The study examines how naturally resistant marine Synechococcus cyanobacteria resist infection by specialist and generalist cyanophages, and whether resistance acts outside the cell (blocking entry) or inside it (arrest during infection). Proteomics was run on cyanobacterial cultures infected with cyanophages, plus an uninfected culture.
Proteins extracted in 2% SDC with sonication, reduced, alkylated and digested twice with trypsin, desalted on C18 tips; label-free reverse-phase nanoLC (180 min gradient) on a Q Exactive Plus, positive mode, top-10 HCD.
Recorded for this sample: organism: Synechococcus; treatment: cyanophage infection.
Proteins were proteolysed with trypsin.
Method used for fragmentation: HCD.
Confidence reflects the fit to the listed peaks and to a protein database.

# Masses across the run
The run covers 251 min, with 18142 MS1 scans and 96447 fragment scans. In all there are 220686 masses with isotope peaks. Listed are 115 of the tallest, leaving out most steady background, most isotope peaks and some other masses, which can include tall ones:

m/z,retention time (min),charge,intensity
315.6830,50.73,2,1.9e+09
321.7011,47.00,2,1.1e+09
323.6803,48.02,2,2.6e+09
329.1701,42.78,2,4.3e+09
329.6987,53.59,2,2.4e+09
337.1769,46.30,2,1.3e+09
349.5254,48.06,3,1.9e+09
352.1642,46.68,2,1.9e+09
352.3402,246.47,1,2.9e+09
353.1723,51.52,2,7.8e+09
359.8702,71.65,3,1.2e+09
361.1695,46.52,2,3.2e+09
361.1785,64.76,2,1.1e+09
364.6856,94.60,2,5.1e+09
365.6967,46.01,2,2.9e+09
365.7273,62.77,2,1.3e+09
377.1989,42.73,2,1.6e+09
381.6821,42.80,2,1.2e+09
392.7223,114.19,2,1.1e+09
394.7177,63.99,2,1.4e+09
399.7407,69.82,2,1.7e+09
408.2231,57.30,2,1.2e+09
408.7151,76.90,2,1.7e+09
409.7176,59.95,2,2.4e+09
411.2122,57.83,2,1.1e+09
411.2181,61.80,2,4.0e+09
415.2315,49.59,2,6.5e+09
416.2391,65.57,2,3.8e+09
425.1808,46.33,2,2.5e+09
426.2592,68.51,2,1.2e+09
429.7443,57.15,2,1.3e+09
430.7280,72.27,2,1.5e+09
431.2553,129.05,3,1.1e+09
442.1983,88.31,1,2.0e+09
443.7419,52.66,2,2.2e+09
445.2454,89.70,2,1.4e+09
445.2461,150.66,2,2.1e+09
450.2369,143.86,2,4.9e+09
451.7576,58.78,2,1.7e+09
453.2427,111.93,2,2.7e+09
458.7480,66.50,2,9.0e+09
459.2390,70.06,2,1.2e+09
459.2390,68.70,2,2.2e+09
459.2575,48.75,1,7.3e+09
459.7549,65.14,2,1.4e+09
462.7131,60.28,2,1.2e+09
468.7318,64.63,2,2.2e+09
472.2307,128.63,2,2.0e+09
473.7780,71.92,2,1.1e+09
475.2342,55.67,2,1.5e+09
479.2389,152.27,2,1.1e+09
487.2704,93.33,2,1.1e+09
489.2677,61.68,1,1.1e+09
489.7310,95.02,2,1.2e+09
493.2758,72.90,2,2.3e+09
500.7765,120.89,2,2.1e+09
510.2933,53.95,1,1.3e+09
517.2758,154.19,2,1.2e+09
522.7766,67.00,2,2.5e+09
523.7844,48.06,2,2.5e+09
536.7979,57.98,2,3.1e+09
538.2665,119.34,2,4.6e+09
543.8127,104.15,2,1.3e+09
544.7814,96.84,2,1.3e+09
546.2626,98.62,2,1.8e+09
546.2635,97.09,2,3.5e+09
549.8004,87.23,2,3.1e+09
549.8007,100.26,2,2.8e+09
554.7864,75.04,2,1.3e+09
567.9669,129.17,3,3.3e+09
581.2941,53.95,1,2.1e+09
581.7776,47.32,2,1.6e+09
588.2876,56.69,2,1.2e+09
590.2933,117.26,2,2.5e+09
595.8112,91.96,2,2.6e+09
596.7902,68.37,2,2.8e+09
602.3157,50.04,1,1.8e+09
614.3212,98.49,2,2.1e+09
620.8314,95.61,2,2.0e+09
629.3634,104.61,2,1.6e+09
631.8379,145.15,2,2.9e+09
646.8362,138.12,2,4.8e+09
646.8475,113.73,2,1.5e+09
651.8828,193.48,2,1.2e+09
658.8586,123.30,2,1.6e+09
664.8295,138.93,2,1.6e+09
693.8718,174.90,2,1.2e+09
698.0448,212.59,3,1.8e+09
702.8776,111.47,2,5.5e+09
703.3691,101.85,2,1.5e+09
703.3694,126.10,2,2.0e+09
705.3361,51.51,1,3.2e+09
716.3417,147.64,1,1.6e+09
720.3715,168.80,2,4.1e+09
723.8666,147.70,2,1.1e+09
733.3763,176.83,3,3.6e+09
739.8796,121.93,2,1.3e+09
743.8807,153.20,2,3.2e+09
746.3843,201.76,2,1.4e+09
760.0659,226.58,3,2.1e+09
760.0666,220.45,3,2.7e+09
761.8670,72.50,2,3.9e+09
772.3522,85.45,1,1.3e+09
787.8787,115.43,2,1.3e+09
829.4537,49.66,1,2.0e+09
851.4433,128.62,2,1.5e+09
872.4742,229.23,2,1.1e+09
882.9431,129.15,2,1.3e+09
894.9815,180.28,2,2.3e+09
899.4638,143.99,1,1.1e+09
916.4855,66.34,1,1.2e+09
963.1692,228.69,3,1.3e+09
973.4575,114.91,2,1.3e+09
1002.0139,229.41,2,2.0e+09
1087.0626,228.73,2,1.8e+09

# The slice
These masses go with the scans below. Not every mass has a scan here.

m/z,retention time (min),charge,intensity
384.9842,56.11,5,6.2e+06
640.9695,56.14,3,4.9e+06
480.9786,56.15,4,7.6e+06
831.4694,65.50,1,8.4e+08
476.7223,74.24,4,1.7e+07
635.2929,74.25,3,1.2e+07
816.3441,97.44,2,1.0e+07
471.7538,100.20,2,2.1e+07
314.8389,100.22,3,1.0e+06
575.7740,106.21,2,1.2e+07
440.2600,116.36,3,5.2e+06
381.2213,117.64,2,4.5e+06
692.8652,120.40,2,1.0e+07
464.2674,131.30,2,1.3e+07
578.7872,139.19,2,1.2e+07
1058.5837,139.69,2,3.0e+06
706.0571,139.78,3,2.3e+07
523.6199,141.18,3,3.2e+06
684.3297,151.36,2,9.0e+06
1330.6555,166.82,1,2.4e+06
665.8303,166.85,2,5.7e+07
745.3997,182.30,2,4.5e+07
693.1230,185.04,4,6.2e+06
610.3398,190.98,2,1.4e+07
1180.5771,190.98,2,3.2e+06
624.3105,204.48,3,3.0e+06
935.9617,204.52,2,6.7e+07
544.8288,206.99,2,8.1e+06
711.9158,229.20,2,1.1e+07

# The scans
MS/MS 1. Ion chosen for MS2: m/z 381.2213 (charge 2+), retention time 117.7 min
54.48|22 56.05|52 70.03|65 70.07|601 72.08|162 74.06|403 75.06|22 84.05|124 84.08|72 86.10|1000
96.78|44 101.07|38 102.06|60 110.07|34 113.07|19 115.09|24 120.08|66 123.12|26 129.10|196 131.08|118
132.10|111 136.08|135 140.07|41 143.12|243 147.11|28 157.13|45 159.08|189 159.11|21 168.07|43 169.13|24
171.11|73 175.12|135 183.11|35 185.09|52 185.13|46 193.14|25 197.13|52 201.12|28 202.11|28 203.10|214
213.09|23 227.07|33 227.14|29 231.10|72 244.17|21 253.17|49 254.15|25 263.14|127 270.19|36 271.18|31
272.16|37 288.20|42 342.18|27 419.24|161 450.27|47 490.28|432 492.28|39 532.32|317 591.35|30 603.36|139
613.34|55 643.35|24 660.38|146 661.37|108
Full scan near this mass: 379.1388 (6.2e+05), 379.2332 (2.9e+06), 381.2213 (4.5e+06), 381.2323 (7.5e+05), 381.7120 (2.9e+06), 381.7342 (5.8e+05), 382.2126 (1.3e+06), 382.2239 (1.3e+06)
Fragment assignments: {"y1": 175.12, "y3": 419.24, "y4": 490.28, "y5": 603.36, "y6": 660.38, "b2": 159.08, "b3": 272.16, "y6-NH3": 643.35, "b3-H2O": 254.15, "a1": 74.06, "a2": 131.08, "a3": 244.17, "internal GI-CO": 143.12, "internal IA-CO": 157.13, "internal GI": 171.11, "internal IA": 185.13, "immonium P": 70.07, "immonium L/I": 86.10, "immonium F": 120.08}
Potential peptides:
* TGIAPFR (near certain)

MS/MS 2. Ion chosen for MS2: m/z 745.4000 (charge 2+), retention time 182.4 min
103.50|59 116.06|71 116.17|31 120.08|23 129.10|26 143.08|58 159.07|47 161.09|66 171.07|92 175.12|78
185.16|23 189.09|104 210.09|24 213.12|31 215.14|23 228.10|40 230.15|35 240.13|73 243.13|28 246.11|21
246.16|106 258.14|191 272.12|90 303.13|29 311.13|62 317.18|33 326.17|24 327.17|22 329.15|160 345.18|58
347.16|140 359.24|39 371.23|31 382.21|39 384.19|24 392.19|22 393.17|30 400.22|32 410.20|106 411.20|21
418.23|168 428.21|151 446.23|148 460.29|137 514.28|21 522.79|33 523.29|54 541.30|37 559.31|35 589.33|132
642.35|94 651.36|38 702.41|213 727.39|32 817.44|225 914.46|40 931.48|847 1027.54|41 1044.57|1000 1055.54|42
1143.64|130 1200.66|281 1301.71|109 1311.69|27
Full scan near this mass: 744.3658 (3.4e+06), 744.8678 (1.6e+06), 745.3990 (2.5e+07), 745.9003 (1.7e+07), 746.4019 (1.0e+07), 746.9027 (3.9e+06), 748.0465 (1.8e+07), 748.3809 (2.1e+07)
Fragment assignments: {"y1": 175.12, "y2": 246.16, "y3": 359.24, "y4": 460.29, "y5": 589.33, "y6": 702.41, "y7": 817.44, "y8": 931.48, "y9": 1044.57, "y9 2+": 522.79, "y10": 1143.64, "y11": 1200.66, "y12": 1301.71, "y12 2+": 651.36, "b2": 189.09, "b4": 347.16, "b5": 446.23, "b6": 559.31, "y7-H2O 2+": 400.22, "y8-NH3": 914.46, "y9-NH3": 1027.54, "y12-H2O 2+": 642.35, "b2-H2O": 171.07, "b3-H2O": 272.12, "b4-H2O": 329.15, "b5-H2O": 428.21, "b6-H2O": 541.30, "a2": 161.09, "a5": 418.23, "internal TI": 215.14, "internal TGV-H2O": 240.13, "internal LE": 243.13, "internal TGV": 258.14, "internal STGV": 345.18, "internal TGVI": 371.23}
Potential peptides:
* TSTGVINDLETIAR (near certain)

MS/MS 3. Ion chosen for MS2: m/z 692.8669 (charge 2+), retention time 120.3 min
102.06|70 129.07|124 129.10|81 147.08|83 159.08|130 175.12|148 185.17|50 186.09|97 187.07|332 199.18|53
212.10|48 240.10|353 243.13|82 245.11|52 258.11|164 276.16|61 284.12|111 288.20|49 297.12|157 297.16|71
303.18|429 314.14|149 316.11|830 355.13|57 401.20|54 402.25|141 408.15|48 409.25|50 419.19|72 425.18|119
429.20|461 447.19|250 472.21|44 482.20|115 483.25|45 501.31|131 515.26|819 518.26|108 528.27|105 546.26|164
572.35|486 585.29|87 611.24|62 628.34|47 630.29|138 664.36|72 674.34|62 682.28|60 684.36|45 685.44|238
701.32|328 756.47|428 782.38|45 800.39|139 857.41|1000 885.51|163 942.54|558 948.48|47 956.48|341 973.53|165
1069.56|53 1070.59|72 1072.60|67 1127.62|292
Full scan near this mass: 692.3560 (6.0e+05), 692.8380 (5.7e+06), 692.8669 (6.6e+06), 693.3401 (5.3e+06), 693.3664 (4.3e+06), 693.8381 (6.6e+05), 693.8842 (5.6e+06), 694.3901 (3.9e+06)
Fragment assignments: {"y1": 175.12, "y2": 288.20, "y3": 402.25, "y4": 501.31, "y5": 572.35, "y6": 685.44, "y7": 756.47, "y8": 885.51, "y9": 942.54, "y10": 1070.59, "y11": 1127.62, "y12 2+": 628.34, "b2": 258.11, "b2-H2O": 240.10, "b3-H2O": 297.12, "b4-H2O": 425.18, "b5-H2O": 482.20, "b6-H2O": 611.24, "b7-H2O": 682.28, "a1": 102.06, "precursor-NH3 2+": 684.36, "internal QGQ": 314.14}
Potential peptides:
* EQGQGEAIAVNLR (near certain)

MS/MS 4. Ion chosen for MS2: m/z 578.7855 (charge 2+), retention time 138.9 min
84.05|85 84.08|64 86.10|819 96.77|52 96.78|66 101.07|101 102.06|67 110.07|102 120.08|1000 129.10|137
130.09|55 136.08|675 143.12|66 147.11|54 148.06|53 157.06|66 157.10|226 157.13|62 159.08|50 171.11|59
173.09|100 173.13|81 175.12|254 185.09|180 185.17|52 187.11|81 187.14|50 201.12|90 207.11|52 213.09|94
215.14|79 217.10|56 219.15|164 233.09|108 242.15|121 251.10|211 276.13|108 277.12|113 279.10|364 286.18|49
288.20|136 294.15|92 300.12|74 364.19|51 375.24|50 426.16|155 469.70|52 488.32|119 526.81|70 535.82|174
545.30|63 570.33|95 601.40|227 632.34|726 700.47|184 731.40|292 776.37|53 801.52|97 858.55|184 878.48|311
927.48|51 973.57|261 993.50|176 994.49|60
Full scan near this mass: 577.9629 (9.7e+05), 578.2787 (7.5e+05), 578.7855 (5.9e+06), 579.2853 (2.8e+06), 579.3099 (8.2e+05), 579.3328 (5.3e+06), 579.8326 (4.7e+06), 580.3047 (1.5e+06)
Fragment assignments: {"y1": 175.12, "y2": 288.20, "y4": 545.30, "y5": 632.34, "y6": 731.40, "y7": 878.48, "y8": 993.50, "b2": 279.10, "b3": 426.16, "a2": 251.10, "internal VS": 187.11, "immonium E-H2O": 84.05, "immonium L/I": 86.10, "immonium Q": 101.07, "immonium E": 102.06, "immonium F": 120.08, "immonium Y": 136.08}
Potential peptides:
* YDFVSQELR (toss-up)
* YDFVSQEIR (toss-up)
The sequence fits with Ile and with Leu.

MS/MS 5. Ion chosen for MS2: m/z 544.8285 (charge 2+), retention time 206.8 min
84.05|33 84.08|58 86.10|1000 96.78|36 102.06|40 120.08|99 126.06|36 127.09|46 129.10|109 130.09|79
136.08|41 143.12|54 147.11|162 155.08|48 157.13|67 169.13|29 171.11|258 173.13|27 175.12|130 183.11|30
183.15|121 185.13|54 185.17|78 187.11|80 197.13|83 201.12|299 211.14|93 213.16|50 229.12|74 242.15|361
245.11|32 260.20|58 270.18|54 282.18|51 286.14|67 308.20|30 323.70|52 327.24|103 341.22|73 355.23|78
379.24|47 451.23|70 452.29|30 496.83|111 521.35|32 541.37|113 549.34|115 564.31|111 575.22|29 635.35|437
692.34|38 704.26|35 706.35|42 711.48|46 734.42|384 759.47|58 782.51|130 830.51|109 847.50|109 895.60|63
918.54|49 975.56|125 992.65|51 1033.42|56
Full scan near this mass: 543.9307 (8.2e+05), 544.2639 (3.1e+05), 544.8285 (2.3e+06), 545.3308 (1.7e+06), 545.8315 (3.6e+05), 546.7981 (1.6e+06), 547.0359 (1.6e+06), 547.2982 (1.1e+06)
Fragment assignments: {"y1": 175.12, "y3": 451.23, "y4": 564.31, "y5": 635.35, "y6": 734.42, "y7": 847.50, "y8": 918.54, "y9": 975.56, "b2": 171.11, "b3": 242.15, "b4": 355.23, "a2": 143.12, "a4": 327.24, "internal AL-CO": 157.13, "internal AL": 185.13, "internal LV-CO": 185.17, "internal LV": 213.16, "internal GALV": 341.22, "immonium E-H2O": 84.05, "immonium L/I": 86.10, "immonium E": 102.06, "immonium F": 120.08}
Potential peptides:
* LGALVALFER (near certain)

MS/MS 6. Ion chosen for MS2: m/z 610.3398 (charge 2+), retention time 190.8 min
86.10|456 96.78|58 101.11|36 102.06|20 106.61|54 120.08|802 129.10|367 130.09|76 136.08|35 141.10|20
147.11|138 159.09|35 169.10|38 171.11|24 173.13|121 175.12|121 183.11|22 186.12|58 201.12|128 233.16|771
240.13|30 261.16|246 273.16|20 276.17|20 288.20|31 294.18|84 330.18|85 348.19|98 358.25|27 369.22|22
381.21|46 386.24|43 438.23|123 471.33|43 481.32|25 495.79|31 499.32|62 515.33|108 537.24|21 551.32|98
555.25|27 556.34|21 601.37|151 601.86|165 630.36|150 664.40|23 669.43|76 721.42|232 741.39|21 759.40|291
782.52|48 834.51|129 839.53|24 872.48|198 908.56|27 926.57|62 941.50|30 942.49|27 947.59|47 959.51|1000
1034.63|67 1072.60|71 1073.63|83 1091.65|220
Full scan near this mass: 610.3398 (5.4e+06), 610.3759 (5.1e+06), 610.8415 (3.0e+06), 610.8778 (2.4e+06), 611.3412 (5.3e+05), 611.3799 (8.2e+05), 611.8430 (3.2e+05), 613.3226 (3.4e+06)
Fragment assignments: {"y1": 175.12, "y2": 288.20, "y4": 515.33, "y5": 630.36, "y6": 759.40, "y7": 872.48, "y8": 959.51, "y9": 1072.60, "b2": 261.16, "b3": 348.19, "y6-H2O": 741.39, "y8-H2O": 941.50, "y8-NH3": 942.49, "b3-H2O": 330.18, "a2": 233.16, "internal LS-CO": 173.13, "internal LS-H2O": 183.11, "internal LS": 201.12, "immonium L/I": 86.10, "immonium E": 102.06, "immonium F": 120.08}
Potential peptides:
* FLSLEDNLLR (near certain)

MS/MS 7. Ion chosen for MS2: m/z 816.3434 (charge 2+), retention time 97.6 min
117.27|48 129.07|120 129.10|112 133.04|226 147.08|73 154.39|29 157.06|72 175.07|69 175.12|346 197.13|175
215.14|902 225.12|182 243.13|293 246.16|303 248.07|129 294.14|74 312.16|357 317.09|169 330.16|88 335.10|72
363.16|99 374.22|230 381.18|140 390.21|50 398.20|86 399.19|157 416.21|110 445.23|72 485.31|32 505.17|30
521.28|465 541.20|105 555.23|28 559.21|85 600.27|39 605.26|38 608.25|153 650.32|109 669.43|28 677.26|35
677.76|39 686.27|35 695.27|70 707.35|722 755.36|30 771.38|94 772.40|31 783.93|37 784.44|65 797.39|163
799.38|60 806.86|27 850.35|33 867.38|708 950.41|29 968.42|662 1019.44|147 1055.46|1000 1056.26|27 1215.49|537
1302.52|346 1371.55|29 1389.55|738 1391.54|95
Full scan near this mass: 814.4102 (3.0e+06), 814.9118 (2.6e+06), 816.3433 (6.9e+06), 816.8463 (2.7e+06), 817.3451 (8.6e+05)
Fragment assignments: no ion series assigned
Potential peptides: no peptide assigned

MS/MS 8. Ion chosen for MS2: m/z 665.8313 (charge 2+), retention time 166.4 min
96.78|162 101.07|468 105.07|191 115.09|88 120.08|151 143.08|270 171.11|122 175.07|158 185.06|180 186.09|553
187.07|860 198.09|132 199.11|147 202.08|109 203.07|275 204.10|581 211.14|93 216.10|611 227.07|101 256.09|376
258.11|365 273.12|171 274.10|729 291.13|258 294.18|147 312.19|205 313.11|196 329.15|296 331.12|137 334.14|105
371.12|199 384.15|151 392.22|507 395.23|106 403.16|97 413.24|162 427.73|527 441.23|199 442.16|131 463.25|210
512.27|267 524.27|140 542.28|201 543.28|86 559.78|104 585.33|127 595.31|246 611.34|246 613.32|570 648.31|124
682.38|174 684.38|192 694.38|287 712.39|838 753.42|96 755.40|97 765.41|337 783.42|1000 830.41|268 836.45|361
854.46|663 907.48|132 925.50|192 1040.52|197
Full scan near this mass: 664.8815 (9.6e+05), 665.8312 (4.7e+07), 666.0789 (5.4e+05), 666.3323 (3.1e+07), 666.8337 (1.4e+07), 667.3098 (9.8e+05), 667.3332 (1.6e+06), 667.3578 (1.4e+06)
Fragment assignments: {"y2": 204.10, "y3": 291.13, "b2": 199.11, "b3": 312.19, "b4": 413.24, "b5": 542.28, "b6": 613.32, "b7": 712.39, "b8": 783.42, "b9": 854.46, "b10": 925.50, "b11": 1040.52, "y2-H2O": 186.09, "y2-NH3": 187.07, "y3-H2O": 273.12, "y3-NH3": 274.10, "b3-H2O": 294.18, "b4-H2O": 395.23, "b5-H2O": 524.27, "b6-H2O": 595.31, "b7-H2O": 694.38, "b8-H2O": 765.41, "b9-H2O": 836.45, "b10-H2O": 907.48, "a2": 171.11, "a6": 585.33, "internal AA-CO": 115.09, "internal AA": 143.08, "internal DS-CO": 175.07, "internal DS-H2O": 185.06, "internal SQ-H2O": 198.09, "internal DS": 203.07, "internal PL": 211.14, "internal SQ": 216.10, "internal AAD": 258.11, "internal DSQ-H2O": 313.11, "internal AAAD": 329.15, "internal DSQ": 331.12, "internal PLTE": 441.23, "internal PLTEA": 512.27, "internal PLTEAV": 611.34, "immonium Q": 101.07}
Potential peptides:
* TPLTEAVAAADSQG (near certain)

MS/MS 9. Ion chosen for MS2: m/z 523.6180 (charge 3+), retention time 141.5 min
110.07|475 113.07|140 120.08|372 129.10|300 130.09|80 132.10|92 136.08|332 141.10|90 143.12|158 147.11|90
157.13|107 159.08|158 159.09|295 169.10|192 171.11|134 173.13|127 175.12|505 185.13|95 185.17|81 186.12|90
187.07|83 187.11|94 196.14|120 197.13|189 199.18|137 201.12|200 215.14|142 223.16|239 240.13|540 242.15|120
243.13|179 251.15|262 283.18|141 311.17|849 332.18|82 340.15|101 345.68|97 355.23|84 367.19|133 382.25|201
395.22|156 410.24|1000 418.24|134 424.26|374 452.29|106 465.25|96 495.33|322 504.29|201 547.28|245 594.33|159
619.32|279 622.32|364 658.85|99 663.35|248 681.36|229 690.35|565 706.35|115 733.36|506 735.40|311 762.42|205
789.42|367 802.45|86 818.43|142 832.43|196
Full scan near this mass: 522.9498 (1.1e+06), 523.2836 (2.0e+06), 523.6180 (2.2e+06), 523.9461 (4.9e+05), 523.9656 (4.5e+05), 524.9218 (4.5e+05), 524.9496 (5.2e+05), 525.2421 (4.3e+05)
Fragment assignments: {"y1": 175.12, "y3": 418.24, "y4": 547.28, "y5": 733.36, "y5 2+": 367.19, "y6": 832.43, "y10 2+": 658.85, "b2": 251.15, "b5": 622.32, "b6": 735.40, "a2": 223.16, "a5": 594.33, "immonium H": 110.07, "immonium W": 159.09}
Potential peptides:
* HILEEIVWEKDR at M+2 (near certain)

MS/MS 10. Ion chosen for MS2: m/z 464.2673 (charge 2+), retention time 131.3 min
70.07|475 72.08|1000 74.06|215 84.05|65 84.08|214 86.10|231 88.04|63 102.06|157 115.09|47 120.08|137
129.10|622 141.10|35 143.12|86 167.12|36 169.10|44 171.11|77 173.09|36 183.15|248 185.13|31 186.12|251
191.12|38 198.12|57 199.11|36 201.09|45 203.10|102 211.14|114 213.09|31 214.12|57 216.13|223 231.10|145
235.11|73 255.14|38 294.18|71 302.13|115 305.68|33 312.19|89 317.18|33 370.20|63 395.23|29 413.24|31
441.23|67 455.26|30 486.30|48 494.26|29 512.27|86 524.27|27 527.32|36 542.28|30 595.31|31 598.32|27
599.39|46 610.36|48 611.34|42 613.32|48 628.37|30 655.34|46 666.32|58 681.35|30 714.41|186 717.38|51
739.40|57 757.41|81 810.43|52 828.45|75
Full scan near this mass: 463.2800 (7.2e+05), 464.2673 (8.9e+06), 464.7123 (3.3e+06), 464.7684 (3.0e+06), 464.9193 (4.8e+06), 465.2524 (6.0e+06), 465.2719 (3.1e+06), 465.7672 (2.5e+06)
Fragment assignments: {"y4": 486.30, "y5": 599.39, "y6": 714.41, "b2": 214.12, "y2-NH3": 255.14, "a2": 186.12, "precursor-H2O 2+": 455.26, "internal TIP-H2O": 294.18, "internal TIP": 312.19, "immonium P": 70.07, "immonium V": 72.08, "immonium T": 74.06, "immonium L/I": 86.10, "immonium D": 88.04}
Potential peptides:
* NVDLTIPR (toss-up)
* NVDITIPR (long shot)
The sequence fits with Ile and with Leu.

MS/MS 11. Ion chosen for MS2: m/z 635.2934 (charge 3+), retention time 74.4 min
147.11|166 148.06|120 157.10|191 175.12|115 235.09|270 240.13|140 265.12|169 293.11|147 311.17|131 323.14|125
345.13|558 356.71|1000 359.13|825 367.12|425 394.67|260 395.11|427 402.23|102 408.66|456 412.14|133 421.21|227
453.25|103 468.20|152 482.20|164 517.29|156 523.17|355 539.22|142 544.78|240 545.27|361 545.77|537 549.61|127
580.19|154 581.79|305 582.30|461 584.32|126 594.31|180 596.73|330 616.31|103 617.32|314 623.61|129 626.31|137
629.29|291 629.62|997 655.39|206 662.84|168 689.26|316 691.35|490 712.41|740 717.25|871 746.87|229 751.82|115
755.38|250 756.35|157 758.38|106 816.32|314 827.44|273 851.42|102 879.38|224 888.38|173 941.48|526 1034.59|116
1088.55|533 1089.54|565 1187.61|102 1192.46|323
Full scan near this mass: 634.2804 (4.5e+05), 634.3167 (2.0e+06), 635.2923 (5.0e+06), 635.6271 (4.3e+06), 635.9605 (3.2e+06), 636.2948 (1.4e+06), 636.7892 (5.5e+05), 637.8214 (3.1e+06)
Fragment assignments: {"y1": 147.11, "y4": 402.23, "y6": 655.39, "y7": 712.41, "y7 2+": 356.71, "y8": 827.44, "y9": 941.48, "y10": 1088.55, "y10 2+": 544.78, "y11": 1187.61, "y11 2+": 594.31, "y12 2+": 662.84, "y13 2+": 691.35, "y14 2+": 755.38, "y15 3+": 549.61, "b4": 395.11, "b5": 523.17, "b6": 580.19, "b7": 717.25, "b7 2+": 359.13, "b8": 816.32, "b8 2+": 408.66, "b9 2+": 482.20, "b10 2+": 539.22, "b11": 1192.46, "b11 2+": 596.73, "b14 2+": 751.82, "b17 2+": 879.38, "y14-NH3 2+": 746.87, "a4": 367.12, "a7": 689.26, "precursor-H2O 3+": 629.29, "precursor-NH3 3+": 629.62}
Potential peptides:
* C[Pyro-carbamidomethyl]GGHQGHVFNDGPRPTGK (likely)

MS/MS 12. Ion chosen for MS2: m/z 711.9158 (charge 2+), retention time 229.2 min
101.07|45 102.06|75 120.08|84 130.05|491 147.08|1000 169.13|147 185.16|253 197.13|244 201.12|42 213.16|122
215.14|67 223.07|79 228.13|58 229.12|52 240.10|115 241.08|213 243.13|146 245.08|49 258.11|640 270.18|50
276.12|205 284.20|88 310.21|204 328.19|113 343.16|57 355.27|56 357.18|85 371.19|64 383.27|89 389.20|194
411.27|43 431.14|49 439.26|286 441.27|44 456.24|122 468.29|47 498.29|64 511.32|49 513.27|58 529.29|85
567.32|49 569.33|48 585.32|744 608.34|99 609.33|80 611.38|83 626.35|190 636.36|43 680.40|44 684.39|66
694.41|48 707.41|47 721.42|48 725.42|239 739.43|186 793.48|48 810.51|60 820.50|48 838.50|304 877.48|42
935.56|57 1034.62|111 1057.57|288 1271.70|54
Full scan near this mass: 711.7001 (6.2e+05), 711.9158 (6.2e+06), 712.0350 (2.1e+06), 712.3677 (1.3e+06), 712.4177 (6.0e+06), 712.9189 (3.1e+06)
Fragment assignments: {"y1": 147.08, "y2": 276.12, "y3": 389.20, "y5": 585.32, "y6": 684.39, "b3": 284.20, "b4": 383.27, "b5": 511.32, "b6": 626.35, "b7": 739.43, "b8": 838.50, "b9": 935.56, "b10": 1034.62, "y1-NH3": 130.05, "y2-H2O": 258.11, "y3-H2O": 371.19, "y5-H2O": 567.32, "b6-H2O": 608.34, "b6-NH3": 609.33, "b7-H2O": 721.42, "b8-H2O": 820.50, "a4": 355.27, "a8": 810.51, "internal VP-CO": 169.13, "internal LV-CO": 185.16, "internal VP": 197.13, "internal DL-CO": 201.12, "internal LV": 213.16, "internal LE-CO": 215.14, "internal VQ": 228.13, "internal DL": 229.12, "internal LE": 243.13, "internal GLV": 270.18, "internal LVP": 310.21, "internal DLV": 328.19, "internal VQD": 343.16, "internal QDL": 357.18, "internal PVLE": 439.26, "internal LVQD": 456.24, "immonium Q": 101.07, "immonium E": 102.06}
Potential peptides:
* IGLVQDLVPVLEQ (near certain)

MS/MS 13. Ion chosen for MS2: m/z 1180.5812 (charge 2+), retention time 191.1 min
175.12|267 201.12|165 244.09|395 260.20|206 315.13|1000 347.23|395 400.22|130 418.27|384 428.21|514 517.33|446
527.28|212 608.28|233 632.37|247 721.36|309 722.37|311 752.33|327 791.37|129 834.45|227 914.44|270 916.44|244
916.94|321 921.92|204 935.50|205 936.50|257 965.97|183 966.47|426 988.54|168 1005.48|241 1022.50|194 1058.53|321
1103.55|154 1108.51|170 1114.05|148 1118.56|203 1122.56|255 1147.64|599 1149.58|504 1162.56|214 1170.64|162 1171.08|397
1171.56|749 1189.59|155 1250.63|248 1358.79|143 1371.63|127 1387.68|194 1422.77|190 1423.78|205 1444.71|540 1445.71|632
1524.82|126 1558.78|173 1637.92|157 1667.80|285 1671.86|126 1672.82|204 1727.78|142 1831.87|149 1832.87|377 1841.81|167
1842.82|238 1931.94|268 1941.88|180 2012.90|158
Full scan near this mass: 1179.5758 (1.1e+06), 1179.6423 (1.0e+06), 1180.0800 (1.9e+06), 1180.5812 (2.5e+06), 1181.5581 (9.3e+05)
Fragment assignments: {"y2": 260.20, "y3": 347.23, "y4": 418.27, "y5": 517.33, "y6": 632.37, "y9": 988.54, "y10": 1103.55, "y11": 1250.63, "y12": 1387.68, "y13": 1444.71, "y15": 1671.86, "y16": 1831.87, "y16 2+": 916.44, "y17 2+": 965.97, "y18 2+": 1022.50, "y20 2+": 1122.56, "b15": 1727.78, "b16": 1842.82, "b16 2+": 921.92, "b17": 1941.88, "b18": 2012.90, "y20-NH3 2+": 1114.05, "precursor-H2O 2+": 1171.08, "precursor-NH3 2+": 1171.56, "y16 2+ M+1": 916.94, "y17 2+ M+1": 966.47, "y13 M+1": 1445.71, "y16 M+1": 1832.87}
Potential peptides:
* DEAIVC[Carbamidomethyl]NIGHFDNEIDVASLK at M+1 (very likely)

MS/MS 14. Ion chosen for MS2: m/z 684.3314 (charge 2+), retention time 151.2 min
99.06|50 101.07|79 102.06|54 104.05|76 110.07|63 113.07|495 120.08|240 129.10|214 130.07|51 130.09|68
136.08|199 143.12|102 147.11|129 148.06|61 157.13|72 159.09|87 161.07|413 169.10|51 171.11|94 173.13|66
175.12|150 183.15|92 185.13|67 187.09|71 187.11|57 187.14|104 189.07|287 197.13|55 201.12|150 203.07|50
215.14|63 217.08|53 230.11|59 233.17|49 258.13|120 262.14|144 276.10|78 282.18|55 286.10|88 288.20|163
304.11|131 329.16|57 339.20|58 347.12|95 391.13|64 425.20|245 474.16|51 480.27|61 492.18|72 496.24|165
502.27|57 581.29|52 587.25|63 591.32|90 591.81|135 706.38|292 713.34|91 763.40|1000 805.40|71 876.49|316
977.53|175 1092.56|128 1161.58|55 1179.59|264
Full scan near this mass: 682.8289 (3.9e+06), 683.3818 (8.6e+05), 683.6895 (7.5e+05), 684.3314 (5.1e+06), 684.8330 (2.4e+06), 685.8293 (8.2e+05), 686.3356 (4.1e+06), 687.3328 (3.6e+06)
Fragment assignments: {"y1": 147.11, "y2": 262.14, "y3": 425.20, "y4": 496.24, "y6": 706.38, "y7": 763.40, "y8": 876.49, "y9": 977.53, "y10": 1092.56, "y11": 1179.59, "b2": 189.07, "b3": 276.10, "b4": 391.13, "b5": 492.18, "y1-H2O": 129.10, "y1-NH3": 130.09, "y5-H2O": 591.32, "y9-H2O 2+": 480.27, "y11-H2O": 1161.58, "y11-H2O 2+": 581.29, "b6-H2O": 587.25, "a2": 161.07, "internal LG-CO": 143.12, "internal LA-CO": 157.13, "internal LG": 171.11, "internal LA": 185.13, "internal TL-CO": 187.14, "internal TL-H2O": 197.13, "internal SD": 203.07, "internal TL": 215.14, "internal DT": 217.08, "internal PLA": 282.18, "internal SDT-H2O": 286.10, "internal SDT": 304.11, "internal GPLA": 339.20, "immonium M": 104.05, "immonium Y": 136.08}
Potential peptides:
* GMSDTLGPLAYDK (near certain)

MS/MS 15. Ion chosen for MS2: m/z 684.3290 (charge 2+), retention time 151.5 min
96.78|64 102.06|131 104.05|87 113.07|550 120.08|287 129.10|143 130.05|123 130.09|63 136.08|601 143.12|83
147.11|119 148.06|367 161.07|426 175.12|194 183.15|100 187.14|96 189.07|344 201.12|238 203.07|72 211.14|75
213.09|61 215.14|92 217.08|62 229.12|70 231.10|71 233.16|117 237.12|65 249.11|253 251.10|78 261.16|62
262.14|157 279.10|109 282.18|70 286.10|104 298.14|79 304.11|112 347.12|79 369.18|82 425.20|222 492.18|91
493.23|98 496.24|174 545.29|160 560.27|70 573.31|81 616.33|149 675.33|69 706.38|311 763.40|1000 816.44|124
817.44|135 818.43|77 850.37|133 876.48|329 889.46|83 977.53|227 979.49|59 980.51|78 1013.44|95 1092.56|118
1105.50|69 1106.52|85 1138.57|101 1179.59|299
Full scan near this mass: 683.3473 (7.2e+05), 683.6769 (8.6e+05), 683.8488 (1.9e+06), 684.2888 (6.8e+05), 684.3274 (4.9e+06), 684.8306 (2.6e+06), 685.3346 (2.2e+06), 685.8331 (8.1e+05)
Same precursor as scan 14 and at about the same time. Recurring here: that scan's y3, y4, y6, y7, y8, y9, y10 and y11.
Fragment assignments: {"y1": 147.11, "y2": 262.14, "y3": 425.20, "y4": 496.24, "y6": 706.38, "y7": 763.40, "y8": 876.48, "y9": 977.53, "y10": 1092.56, "y11": 1179.59, "b2": 189.07, "b5": 492.18, "b11": 1106.52, "y1-H2O": 129.10, "y1-NH3": 130.09, "a2": 161.07, "precursor-H2O 2+": 675.33, "internal PL-CO": 183.15, "internal TL-CO": 187.14, "internal SD": 203.07, "internal PL": 211.14, "internal TL": 215.14, "internal DT": 217.08, "internal YD-CO": 251.10, "internal YD": 279.10, "internal PLA": 282.18, "internal SDT-H2O": 286.10, "internal SDT": 304.11, "internal PLAYD": 560.27, "immonium M": 104.05, "immonium Y": 136.08}
Potential peptides:
* GMSDTLGPLAYDK (near certain)

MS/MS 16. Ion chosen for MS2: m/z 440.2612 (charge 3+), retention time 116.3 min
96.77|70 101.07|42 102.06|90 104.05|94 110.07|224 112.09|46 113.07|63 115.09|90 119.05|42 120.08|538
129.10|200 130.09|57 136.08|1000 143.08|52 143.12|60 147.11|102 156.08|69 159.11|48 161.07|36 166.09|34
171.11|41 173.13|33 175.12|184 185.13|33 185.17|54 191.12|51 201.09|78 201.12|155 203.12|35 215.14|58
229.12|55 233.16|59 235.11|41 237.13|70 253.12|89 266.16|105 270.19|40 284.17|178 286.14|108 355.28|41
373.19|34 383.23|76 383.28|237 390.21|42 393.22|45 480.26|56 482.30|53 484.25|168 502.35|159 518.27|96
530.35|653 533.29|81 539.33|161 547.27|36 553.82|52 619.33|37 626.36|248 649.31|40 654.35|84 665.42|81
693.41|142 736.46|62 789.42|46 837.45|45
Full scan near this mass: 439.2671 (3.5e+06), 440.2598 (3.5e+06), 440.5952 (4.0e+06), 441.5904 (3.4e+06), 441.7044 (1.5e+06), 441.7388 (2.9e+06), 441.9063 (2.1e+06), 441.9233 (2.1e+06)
Fragment assignments: {"y1": 147.11, "y2": 284.17, "y4": 482.30, "y5": 539.33, "y6": 626.36, "b2": 270.19, "b3": 383.28, "b4": 530.35, "b5": 693.41, "y1-H2O": 129.10, "y1-NH3": 130.09, "y2-H2O": 266.16, "a3": 355.28, "a4": 502.35, "a5": 665.42, "internal VH": 237.13, "internal GVVH": 393.22, "immonium H": 110.07, "immonium R-NH3": 112.09, "immonium F": 120.08, "immonium Y": 136.08}
Potential peptides:
* RILFYSGVVHK (near certain)

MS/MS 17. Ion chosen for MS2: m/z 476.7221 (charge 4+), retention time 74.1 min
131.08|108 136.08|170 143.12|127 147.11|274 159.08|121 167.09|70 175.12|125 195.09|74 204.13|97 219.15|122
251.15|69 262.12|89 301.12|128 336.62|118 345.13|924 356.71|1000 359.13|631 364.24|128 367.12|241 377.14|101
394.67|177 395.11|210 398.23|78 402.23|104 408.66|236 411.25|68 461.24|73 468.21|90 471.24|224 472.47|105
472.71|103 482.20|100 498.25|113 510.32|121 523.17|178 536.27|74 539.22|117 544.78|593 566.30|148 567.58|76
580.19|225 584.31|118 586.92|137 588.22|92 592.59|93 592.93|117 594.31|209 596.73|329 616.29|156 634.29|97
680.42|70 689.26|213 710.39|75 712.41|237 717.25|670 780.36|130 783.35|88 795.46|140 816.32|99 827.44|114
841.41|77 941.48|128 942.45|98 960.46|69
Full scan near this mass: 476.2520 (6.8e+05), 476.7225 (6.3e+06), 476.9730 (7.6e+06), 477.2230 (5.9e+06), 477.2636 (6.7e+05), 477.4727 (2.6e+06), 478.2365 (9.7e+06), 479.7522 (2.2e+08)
Fragment assignments: {"y1": 147.11, "y2": 204.13, "y4": 402.23, "y7": 712.41, "y7 2+": 356.71, "y8": 827.44, "y9": 941.48, "y9 2+": 471.24, "y10 2+": 544.78, "y11 2+": 594.31, "y13 3+": 461.24, "b4": 395.11, "b5": 523.17, "b6": 580.19, "b7": 717.25, "b7 2+": 359.13, "b8": 816.32, "b8 2+": 408.66, "b9 2+": 482.20, "b10 2+": 539.22, "b11 2+": 596.73, "b16 3+": 567.58, "y10-NH3 2+": 536.27, "b11-NH3 2+": 588.22, "a4": 367.12, "a7": 689.26, "precursor-NH3 4+": 472.47, "internal TG-CO": 131.08, "internal TG": 159.08, "internal GH-CO": 167.09, "internal GH": 195.09, "internal FN": 262.12, "internal FND": 377.14, "internal HVFN": 498.25}
Potential peptides:
* C[Pyro-carbamidomethyl]GGHQGHVFNDGPRPTGK (likely)

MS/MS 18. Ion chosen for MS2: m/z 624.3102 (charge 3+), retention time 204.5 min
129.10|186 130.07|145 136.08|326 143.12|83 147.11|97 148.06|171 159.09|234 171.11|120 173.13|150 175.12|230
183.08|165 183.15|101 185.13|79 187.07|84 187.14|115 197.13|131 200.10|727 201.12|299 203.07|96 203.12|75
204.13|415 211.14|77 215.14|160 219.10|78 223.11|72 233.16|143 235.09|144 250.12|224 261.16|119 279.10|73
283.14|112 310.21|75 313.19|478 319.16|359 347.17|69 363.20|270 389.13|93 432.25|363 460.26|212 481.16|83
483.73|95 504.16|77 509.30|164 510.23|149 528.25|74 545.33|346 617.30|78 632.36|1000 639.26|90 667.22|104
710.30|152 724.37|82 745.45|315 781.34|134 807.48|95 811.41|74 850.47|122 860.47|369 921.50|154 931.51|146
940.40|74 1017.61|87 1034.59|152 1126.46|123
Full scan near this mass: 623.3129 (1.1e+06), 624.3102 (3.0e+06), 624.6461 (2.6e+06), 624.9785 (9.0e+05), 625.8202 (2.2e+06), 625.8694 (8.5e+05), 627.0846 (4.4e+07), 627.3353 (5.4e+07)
Fragment assignments: {"y1": 147.11, "y6": 632.36, "y7": 745.45, "y8": 860.47, "y9": 931.51, "b2": 200.10, "b3": 313.19, "b4": 460.26, "b8": 940.40, "b10": 1126.46, "y1-H2O": 129.10, "b2-NH3": 183.08, "internal DSDA": 389.13, "internal YDSD": 481.16, "immonium Y": 136.08}
Potential peptides:
* AQLFYDSDADLGLLN[Deamidated]SK (very likely)

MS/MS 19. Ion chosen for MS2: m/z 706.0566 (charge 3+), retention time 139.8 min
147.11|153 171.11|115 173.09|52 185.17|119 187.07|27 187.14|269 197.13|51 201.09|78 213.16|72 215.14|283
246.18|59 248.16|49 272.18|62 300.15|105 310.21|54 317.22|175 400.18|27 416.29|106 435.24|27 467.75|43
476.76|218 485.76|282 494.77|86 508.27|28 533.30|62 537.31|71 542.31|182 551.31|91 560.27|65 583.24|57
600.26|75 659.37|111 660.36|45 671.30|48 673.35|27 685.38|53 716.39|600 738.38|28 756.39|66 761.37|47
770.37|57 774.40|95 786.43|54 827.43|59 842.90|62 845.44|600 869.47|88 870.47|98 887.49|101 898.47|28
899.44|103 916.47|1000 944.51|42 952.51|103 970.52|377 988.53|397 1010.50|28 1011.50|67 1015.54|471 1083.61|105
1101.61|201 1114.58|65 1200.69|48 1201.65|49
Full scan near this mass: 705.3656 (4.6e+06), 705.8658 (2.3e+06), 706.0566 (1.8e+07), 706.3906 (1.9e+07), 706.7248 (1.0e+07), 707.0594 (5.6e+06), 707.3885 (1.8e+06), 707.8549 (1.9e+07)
Fragment assignments: {"y1": 147.11, "y2": 246.18, "y3": 317.22, "y4": 416.29, "y6": 659.37, "y7": 716.39, "y8": 845.44, "y9": 916.47, "y10": 1015.54, "y10 2+": 508.27, "b2": 215.14, "b6": 685.38, "b7": 786.43, "b8": 887.49, "b9": 988.53, "b9 2+": 494.77, "b10": 1101.61, "b10 2+": 551.31, "b11": 1200.69, "y8-H2O": 827.43, "y9-H2O": 898.47, "y9-NH3": 899.44, "b2-H2O": 197.13, "b3-H2O": 310.21, "b8-H2O": 869.47, "b8-H2O 2+": 435.24, "b9-H2O": 970.52, "b9-H2O 2+": 485.76, "b10-H2O": 1083.61, "b10-H2O 2+": 542.31, "a2": 187.14, "internal VA": 171.11, "internal AE-CO": 173.09, "internal IV-CO": 185.17, "internal EG": 187.07, "internal AE": 201.09, "internal IV": 213.16, "internal VAE": 300.15, "internal GNEV": 400.18, "b8-H2O M+1": 870.47}
Potential peptides:
* ITINKDTTTIVAEGNEVAVK (near certain)

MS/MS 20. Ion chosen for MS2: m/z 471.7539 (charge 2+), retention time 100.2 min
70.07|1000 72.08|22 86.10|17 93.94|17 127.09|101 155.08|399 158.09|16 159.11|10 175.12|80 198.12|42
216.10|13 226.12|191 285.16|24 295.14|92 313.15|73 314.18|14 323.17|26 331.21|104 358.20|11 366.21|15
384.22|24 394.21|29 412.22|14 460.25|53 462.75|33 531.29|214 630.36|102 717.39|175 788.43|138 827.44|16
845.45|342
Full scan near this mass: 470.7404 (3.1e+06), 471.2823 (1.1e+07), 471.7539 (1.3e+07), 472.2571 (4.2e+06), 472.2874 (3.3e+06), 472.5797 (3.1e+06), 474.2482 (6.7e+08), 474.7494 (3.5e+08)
Fragment assignments: {"y1": 175.12, "y3": 331.21, "y4": 460.25, "y5": 531.29, "y6": 630.36, "y7": 717.39, "y8": 788.43, "y9": 845.45, "b2": 155.08, "b3": 226.12, "b4": 313.15, "b5": 412.22, "y1-NH3": 158.09, "y3-NH3": 314.18, "y9-H2O": 827.44, "b4-H2O": 295.14, "b5-H2O": 394.21, "a2": 127.09, "a3": 198.12, "a4": 285.16, "a5": 384.22, "precursor-H2O 2+": 462.75, "internal GAS": 216.10, "immonium P": 70.07, "immonium V": 72.08}
Potential peptides:
* PGASVAEGVR (near certain)

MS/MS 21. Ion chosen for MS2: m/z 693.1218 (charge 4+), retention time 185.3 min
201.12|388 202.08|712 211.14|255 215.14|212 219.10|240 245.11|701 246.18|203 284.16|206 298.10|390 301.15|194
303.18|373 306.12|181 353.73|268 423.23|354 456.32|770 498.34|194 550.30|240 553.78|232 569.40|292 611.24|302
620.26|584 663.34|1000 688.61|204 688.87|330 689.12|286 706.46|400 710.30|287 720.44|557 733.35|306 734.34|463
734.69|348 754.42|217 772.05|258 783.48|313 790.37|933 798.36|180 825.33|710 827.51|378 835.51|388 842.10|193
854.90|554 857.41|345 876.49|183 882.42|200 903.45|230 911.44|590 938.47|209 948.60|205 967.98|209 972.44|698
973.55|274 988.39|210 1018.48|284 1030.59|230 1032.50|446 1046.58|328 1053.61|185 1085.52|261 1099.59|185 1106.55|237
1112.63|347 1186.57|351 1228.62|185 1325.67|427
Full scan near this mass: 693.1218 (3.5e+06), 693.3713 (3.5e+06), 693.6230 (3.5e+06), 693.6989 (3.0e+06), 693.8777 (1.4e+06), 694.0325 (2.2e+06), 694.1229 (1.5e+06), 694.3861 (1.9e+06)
Fragment assignments: {"y2": 246.18, "y4": 456.32, "y5": 569.40, "y6": 706.46, "y6 2+": 353.73, "y7": 835.51, "y8": 948.60, "y13 2+": 720.44, "y15 2+": 827.51, "y18 2+": 1030.59, "b2": 298.10, "b5": 611.24, "b5 2+": 306.12, "b6": 710.30, "b7": 825.33, "b8": 988.39, "b14 2+": 798.36, "b15 2+": 854.90, "b16 2+": 911.44, "b17 2+": 967.98, "b18 2+": 1032.50, "b20 3+": 772.05, "b22 3+": 842.10, "precursor-H2O 4+": 688.61, "precursor-NH3 4+": 688.87, "internal LP": 211.14, "internal TI": 215.14, "precursor-NH3 4+ M+1": 689.12}
Potential peptides:
* HC[Carbamidomethyl]QQGVDYQTIHAGLLIEHLPLVK (near certain)

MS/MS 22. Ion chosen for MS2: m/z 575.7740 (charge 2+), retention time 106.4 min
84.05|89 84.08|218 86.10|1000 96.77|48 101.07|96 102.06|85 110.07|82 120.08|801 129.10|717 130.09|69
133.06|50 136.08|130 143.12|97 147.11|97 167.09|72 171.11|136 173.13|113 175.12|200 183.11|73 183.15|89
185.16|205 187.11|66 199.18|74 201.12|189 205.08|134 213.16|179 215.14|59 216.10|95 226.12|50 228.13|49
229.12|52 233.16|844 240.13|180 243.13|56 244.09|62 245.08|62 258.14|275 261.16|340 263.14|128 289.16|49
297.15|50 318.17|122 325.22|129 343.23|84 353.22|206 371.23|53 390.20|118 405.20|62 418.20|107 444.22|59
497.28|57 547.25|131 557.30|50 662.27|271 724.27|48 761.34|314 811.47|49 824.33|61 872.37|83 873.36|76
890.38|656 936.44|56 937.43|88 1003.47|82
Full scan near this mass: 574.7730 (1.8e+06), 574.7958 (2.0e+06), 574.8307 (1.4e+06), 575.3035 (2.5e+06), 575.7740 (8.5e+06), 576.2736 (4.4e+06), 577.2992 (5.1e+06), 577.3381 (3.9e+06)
Fragment assignments: {"y1": 133.06, "y2": 289.16, "y3": 418.20, "y4": 547.25, "y5": 662.27, "y6": 761.34, "y7": 890.38, "y8": 1003.47, "b2": 261.16, "b3": 390.20, "y7-H2O": 872.37, "y7-NH3": 873.36, "a2": 233.16, "internal EV-CO": 201.12, "internal LE-CO": 215.14, "internal EV": 229.12, "internal LE": 243.13, "internal DE": 245.08, "immonium E-H2O": 84.05, "immonium L/I": 86.10, "immonium E": 102.06, "immonium F": 120.08}
Potential peptides:
* FLEVDEERN (near certain)

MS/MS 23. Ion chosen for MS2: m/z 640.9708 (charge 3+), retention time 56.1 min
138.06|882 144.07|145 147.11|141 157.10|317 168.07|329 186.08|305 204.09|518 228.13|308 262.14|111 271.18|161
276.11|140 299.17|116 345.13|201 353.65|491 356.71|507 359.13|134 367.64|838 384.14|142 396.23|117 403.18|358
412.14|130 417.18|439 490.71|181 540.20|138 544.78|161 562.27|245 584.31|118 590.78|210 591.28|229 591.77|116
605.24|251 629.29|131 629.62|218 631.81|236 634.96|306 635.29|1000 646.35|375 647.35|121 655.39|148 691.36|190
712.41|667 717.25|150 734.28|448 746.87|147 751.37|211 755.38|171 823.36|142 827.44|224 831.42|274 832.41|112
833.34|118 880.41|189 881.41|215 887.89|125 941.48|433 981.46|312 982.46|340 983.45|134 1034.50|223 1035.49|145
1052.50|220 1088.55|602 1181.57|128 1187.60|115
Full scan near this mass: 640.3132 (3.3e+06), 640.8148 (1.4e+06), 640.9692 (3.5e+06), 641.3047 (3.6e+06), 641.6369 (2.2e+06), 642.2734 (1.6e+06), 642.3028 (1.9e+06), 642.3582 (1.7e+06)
Fragment assignments: {"y1": 147.11, "y6": 655.39, "y7": 712.41, "y7 2+": 356.71, "y8": 827.44, "y9": 941.48, "y10": 1088.55, "y10 2+": 544.78, "y13 2+": 691.36, "y14 2+": 755.38, "b4": 412.14, "b5": 540.20, "b7": 734.28, "b7 2+": 367.64, "b8": 833.34, "b8 2+": 417.18, "b9 2+": 490.71, "b17 2+": 887.89, "y14-NH3 2+": 746.87, "b7-NH3": 717.25, "b7-NH3 2+": 359.13, "a4": 384.14, "precursor-H2O 3+": 634.96, "precursor-NH3 3+": 635.29}
Potential peptides:
* C[Carbamidomethyl]GGHQGHVFNDGPRPTGK (near certain)
Probably co-isolated: VGAATETEMKDK, charge 2, m/z 640.31; its peaks: b2 157.10, b3 228.13, y2 262.14, b4 299.17, y6 751.37, y7 880.41, y8 981.46, y9 1052.50

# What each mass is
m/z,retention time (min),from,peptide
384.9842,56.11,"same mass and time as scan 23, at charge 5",C[Carbamidomethyl]GGHQGHVFNDGPRPTGK
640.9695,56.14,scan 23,C[Carbamidomethyl]GGHQGHVFNDGPRPTGK
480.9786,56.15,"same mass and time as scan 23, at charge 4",C[Carbamidomethyl]GGHQGHVFNDGPRPTGK
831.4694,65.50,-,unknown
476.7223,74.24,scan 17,C[Pyro-carbamidomethyl]GGHQGHVFNDGPRPTGK (uncertain)
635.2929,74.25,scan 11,C[Pyro-carbamidomethyl]GGHQGHVFNDGPRPTGK (uncertain)
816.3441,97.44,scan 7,unknown
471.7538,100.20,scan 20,PGASVAEGVR
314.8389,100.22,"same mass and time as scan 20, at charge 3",PGASVAEGVR
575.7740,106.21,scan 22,FLEVDEERN
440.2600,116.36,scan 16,RILFYSGVVHK
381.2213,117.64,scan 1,TGIAPFR
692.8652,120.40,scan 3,EQGQGEAIAVNLR
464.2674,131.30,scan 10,NVDLTIPR (I or L uncertain)
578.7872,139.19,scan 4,YDFVSQELR (I or L uncertain)
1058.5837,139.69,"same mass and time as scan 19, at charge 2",ITINKDTTTIVAEGNEVAVK
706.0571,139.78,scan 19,ITINKDTTTIVAEGNEVAVK
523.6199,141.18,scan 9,HILEEIVWEKDR at M+2
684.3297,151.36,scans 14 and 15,GMSDTLGPLAYDK
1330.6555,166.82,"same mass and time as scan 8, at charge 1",TPLTEAVAAADSQG
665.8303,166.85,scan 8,TPLTEAVAAADSQG
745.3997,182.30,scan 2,TSTGVINDLETIAR
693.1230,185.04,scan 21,HC[Carbamidomethyl]QQGVDYQTIHAGLLIEHLPLVK
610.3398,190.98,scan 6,FLSLEDNLLR
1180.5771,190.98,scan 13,DEAIVC[Carbamidomethyl]NIGHFDNEIDVASLK at M+1
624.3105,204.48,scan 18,AQLFYDSDADLGLLN[Deamidated]SK
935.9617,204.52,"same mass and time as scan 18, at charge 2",AQLFYDSDADLGLLN[Deamidated]SK
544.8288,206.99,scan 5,LGALVALFER
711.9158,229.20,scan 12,IGLVQDLVPVLEQ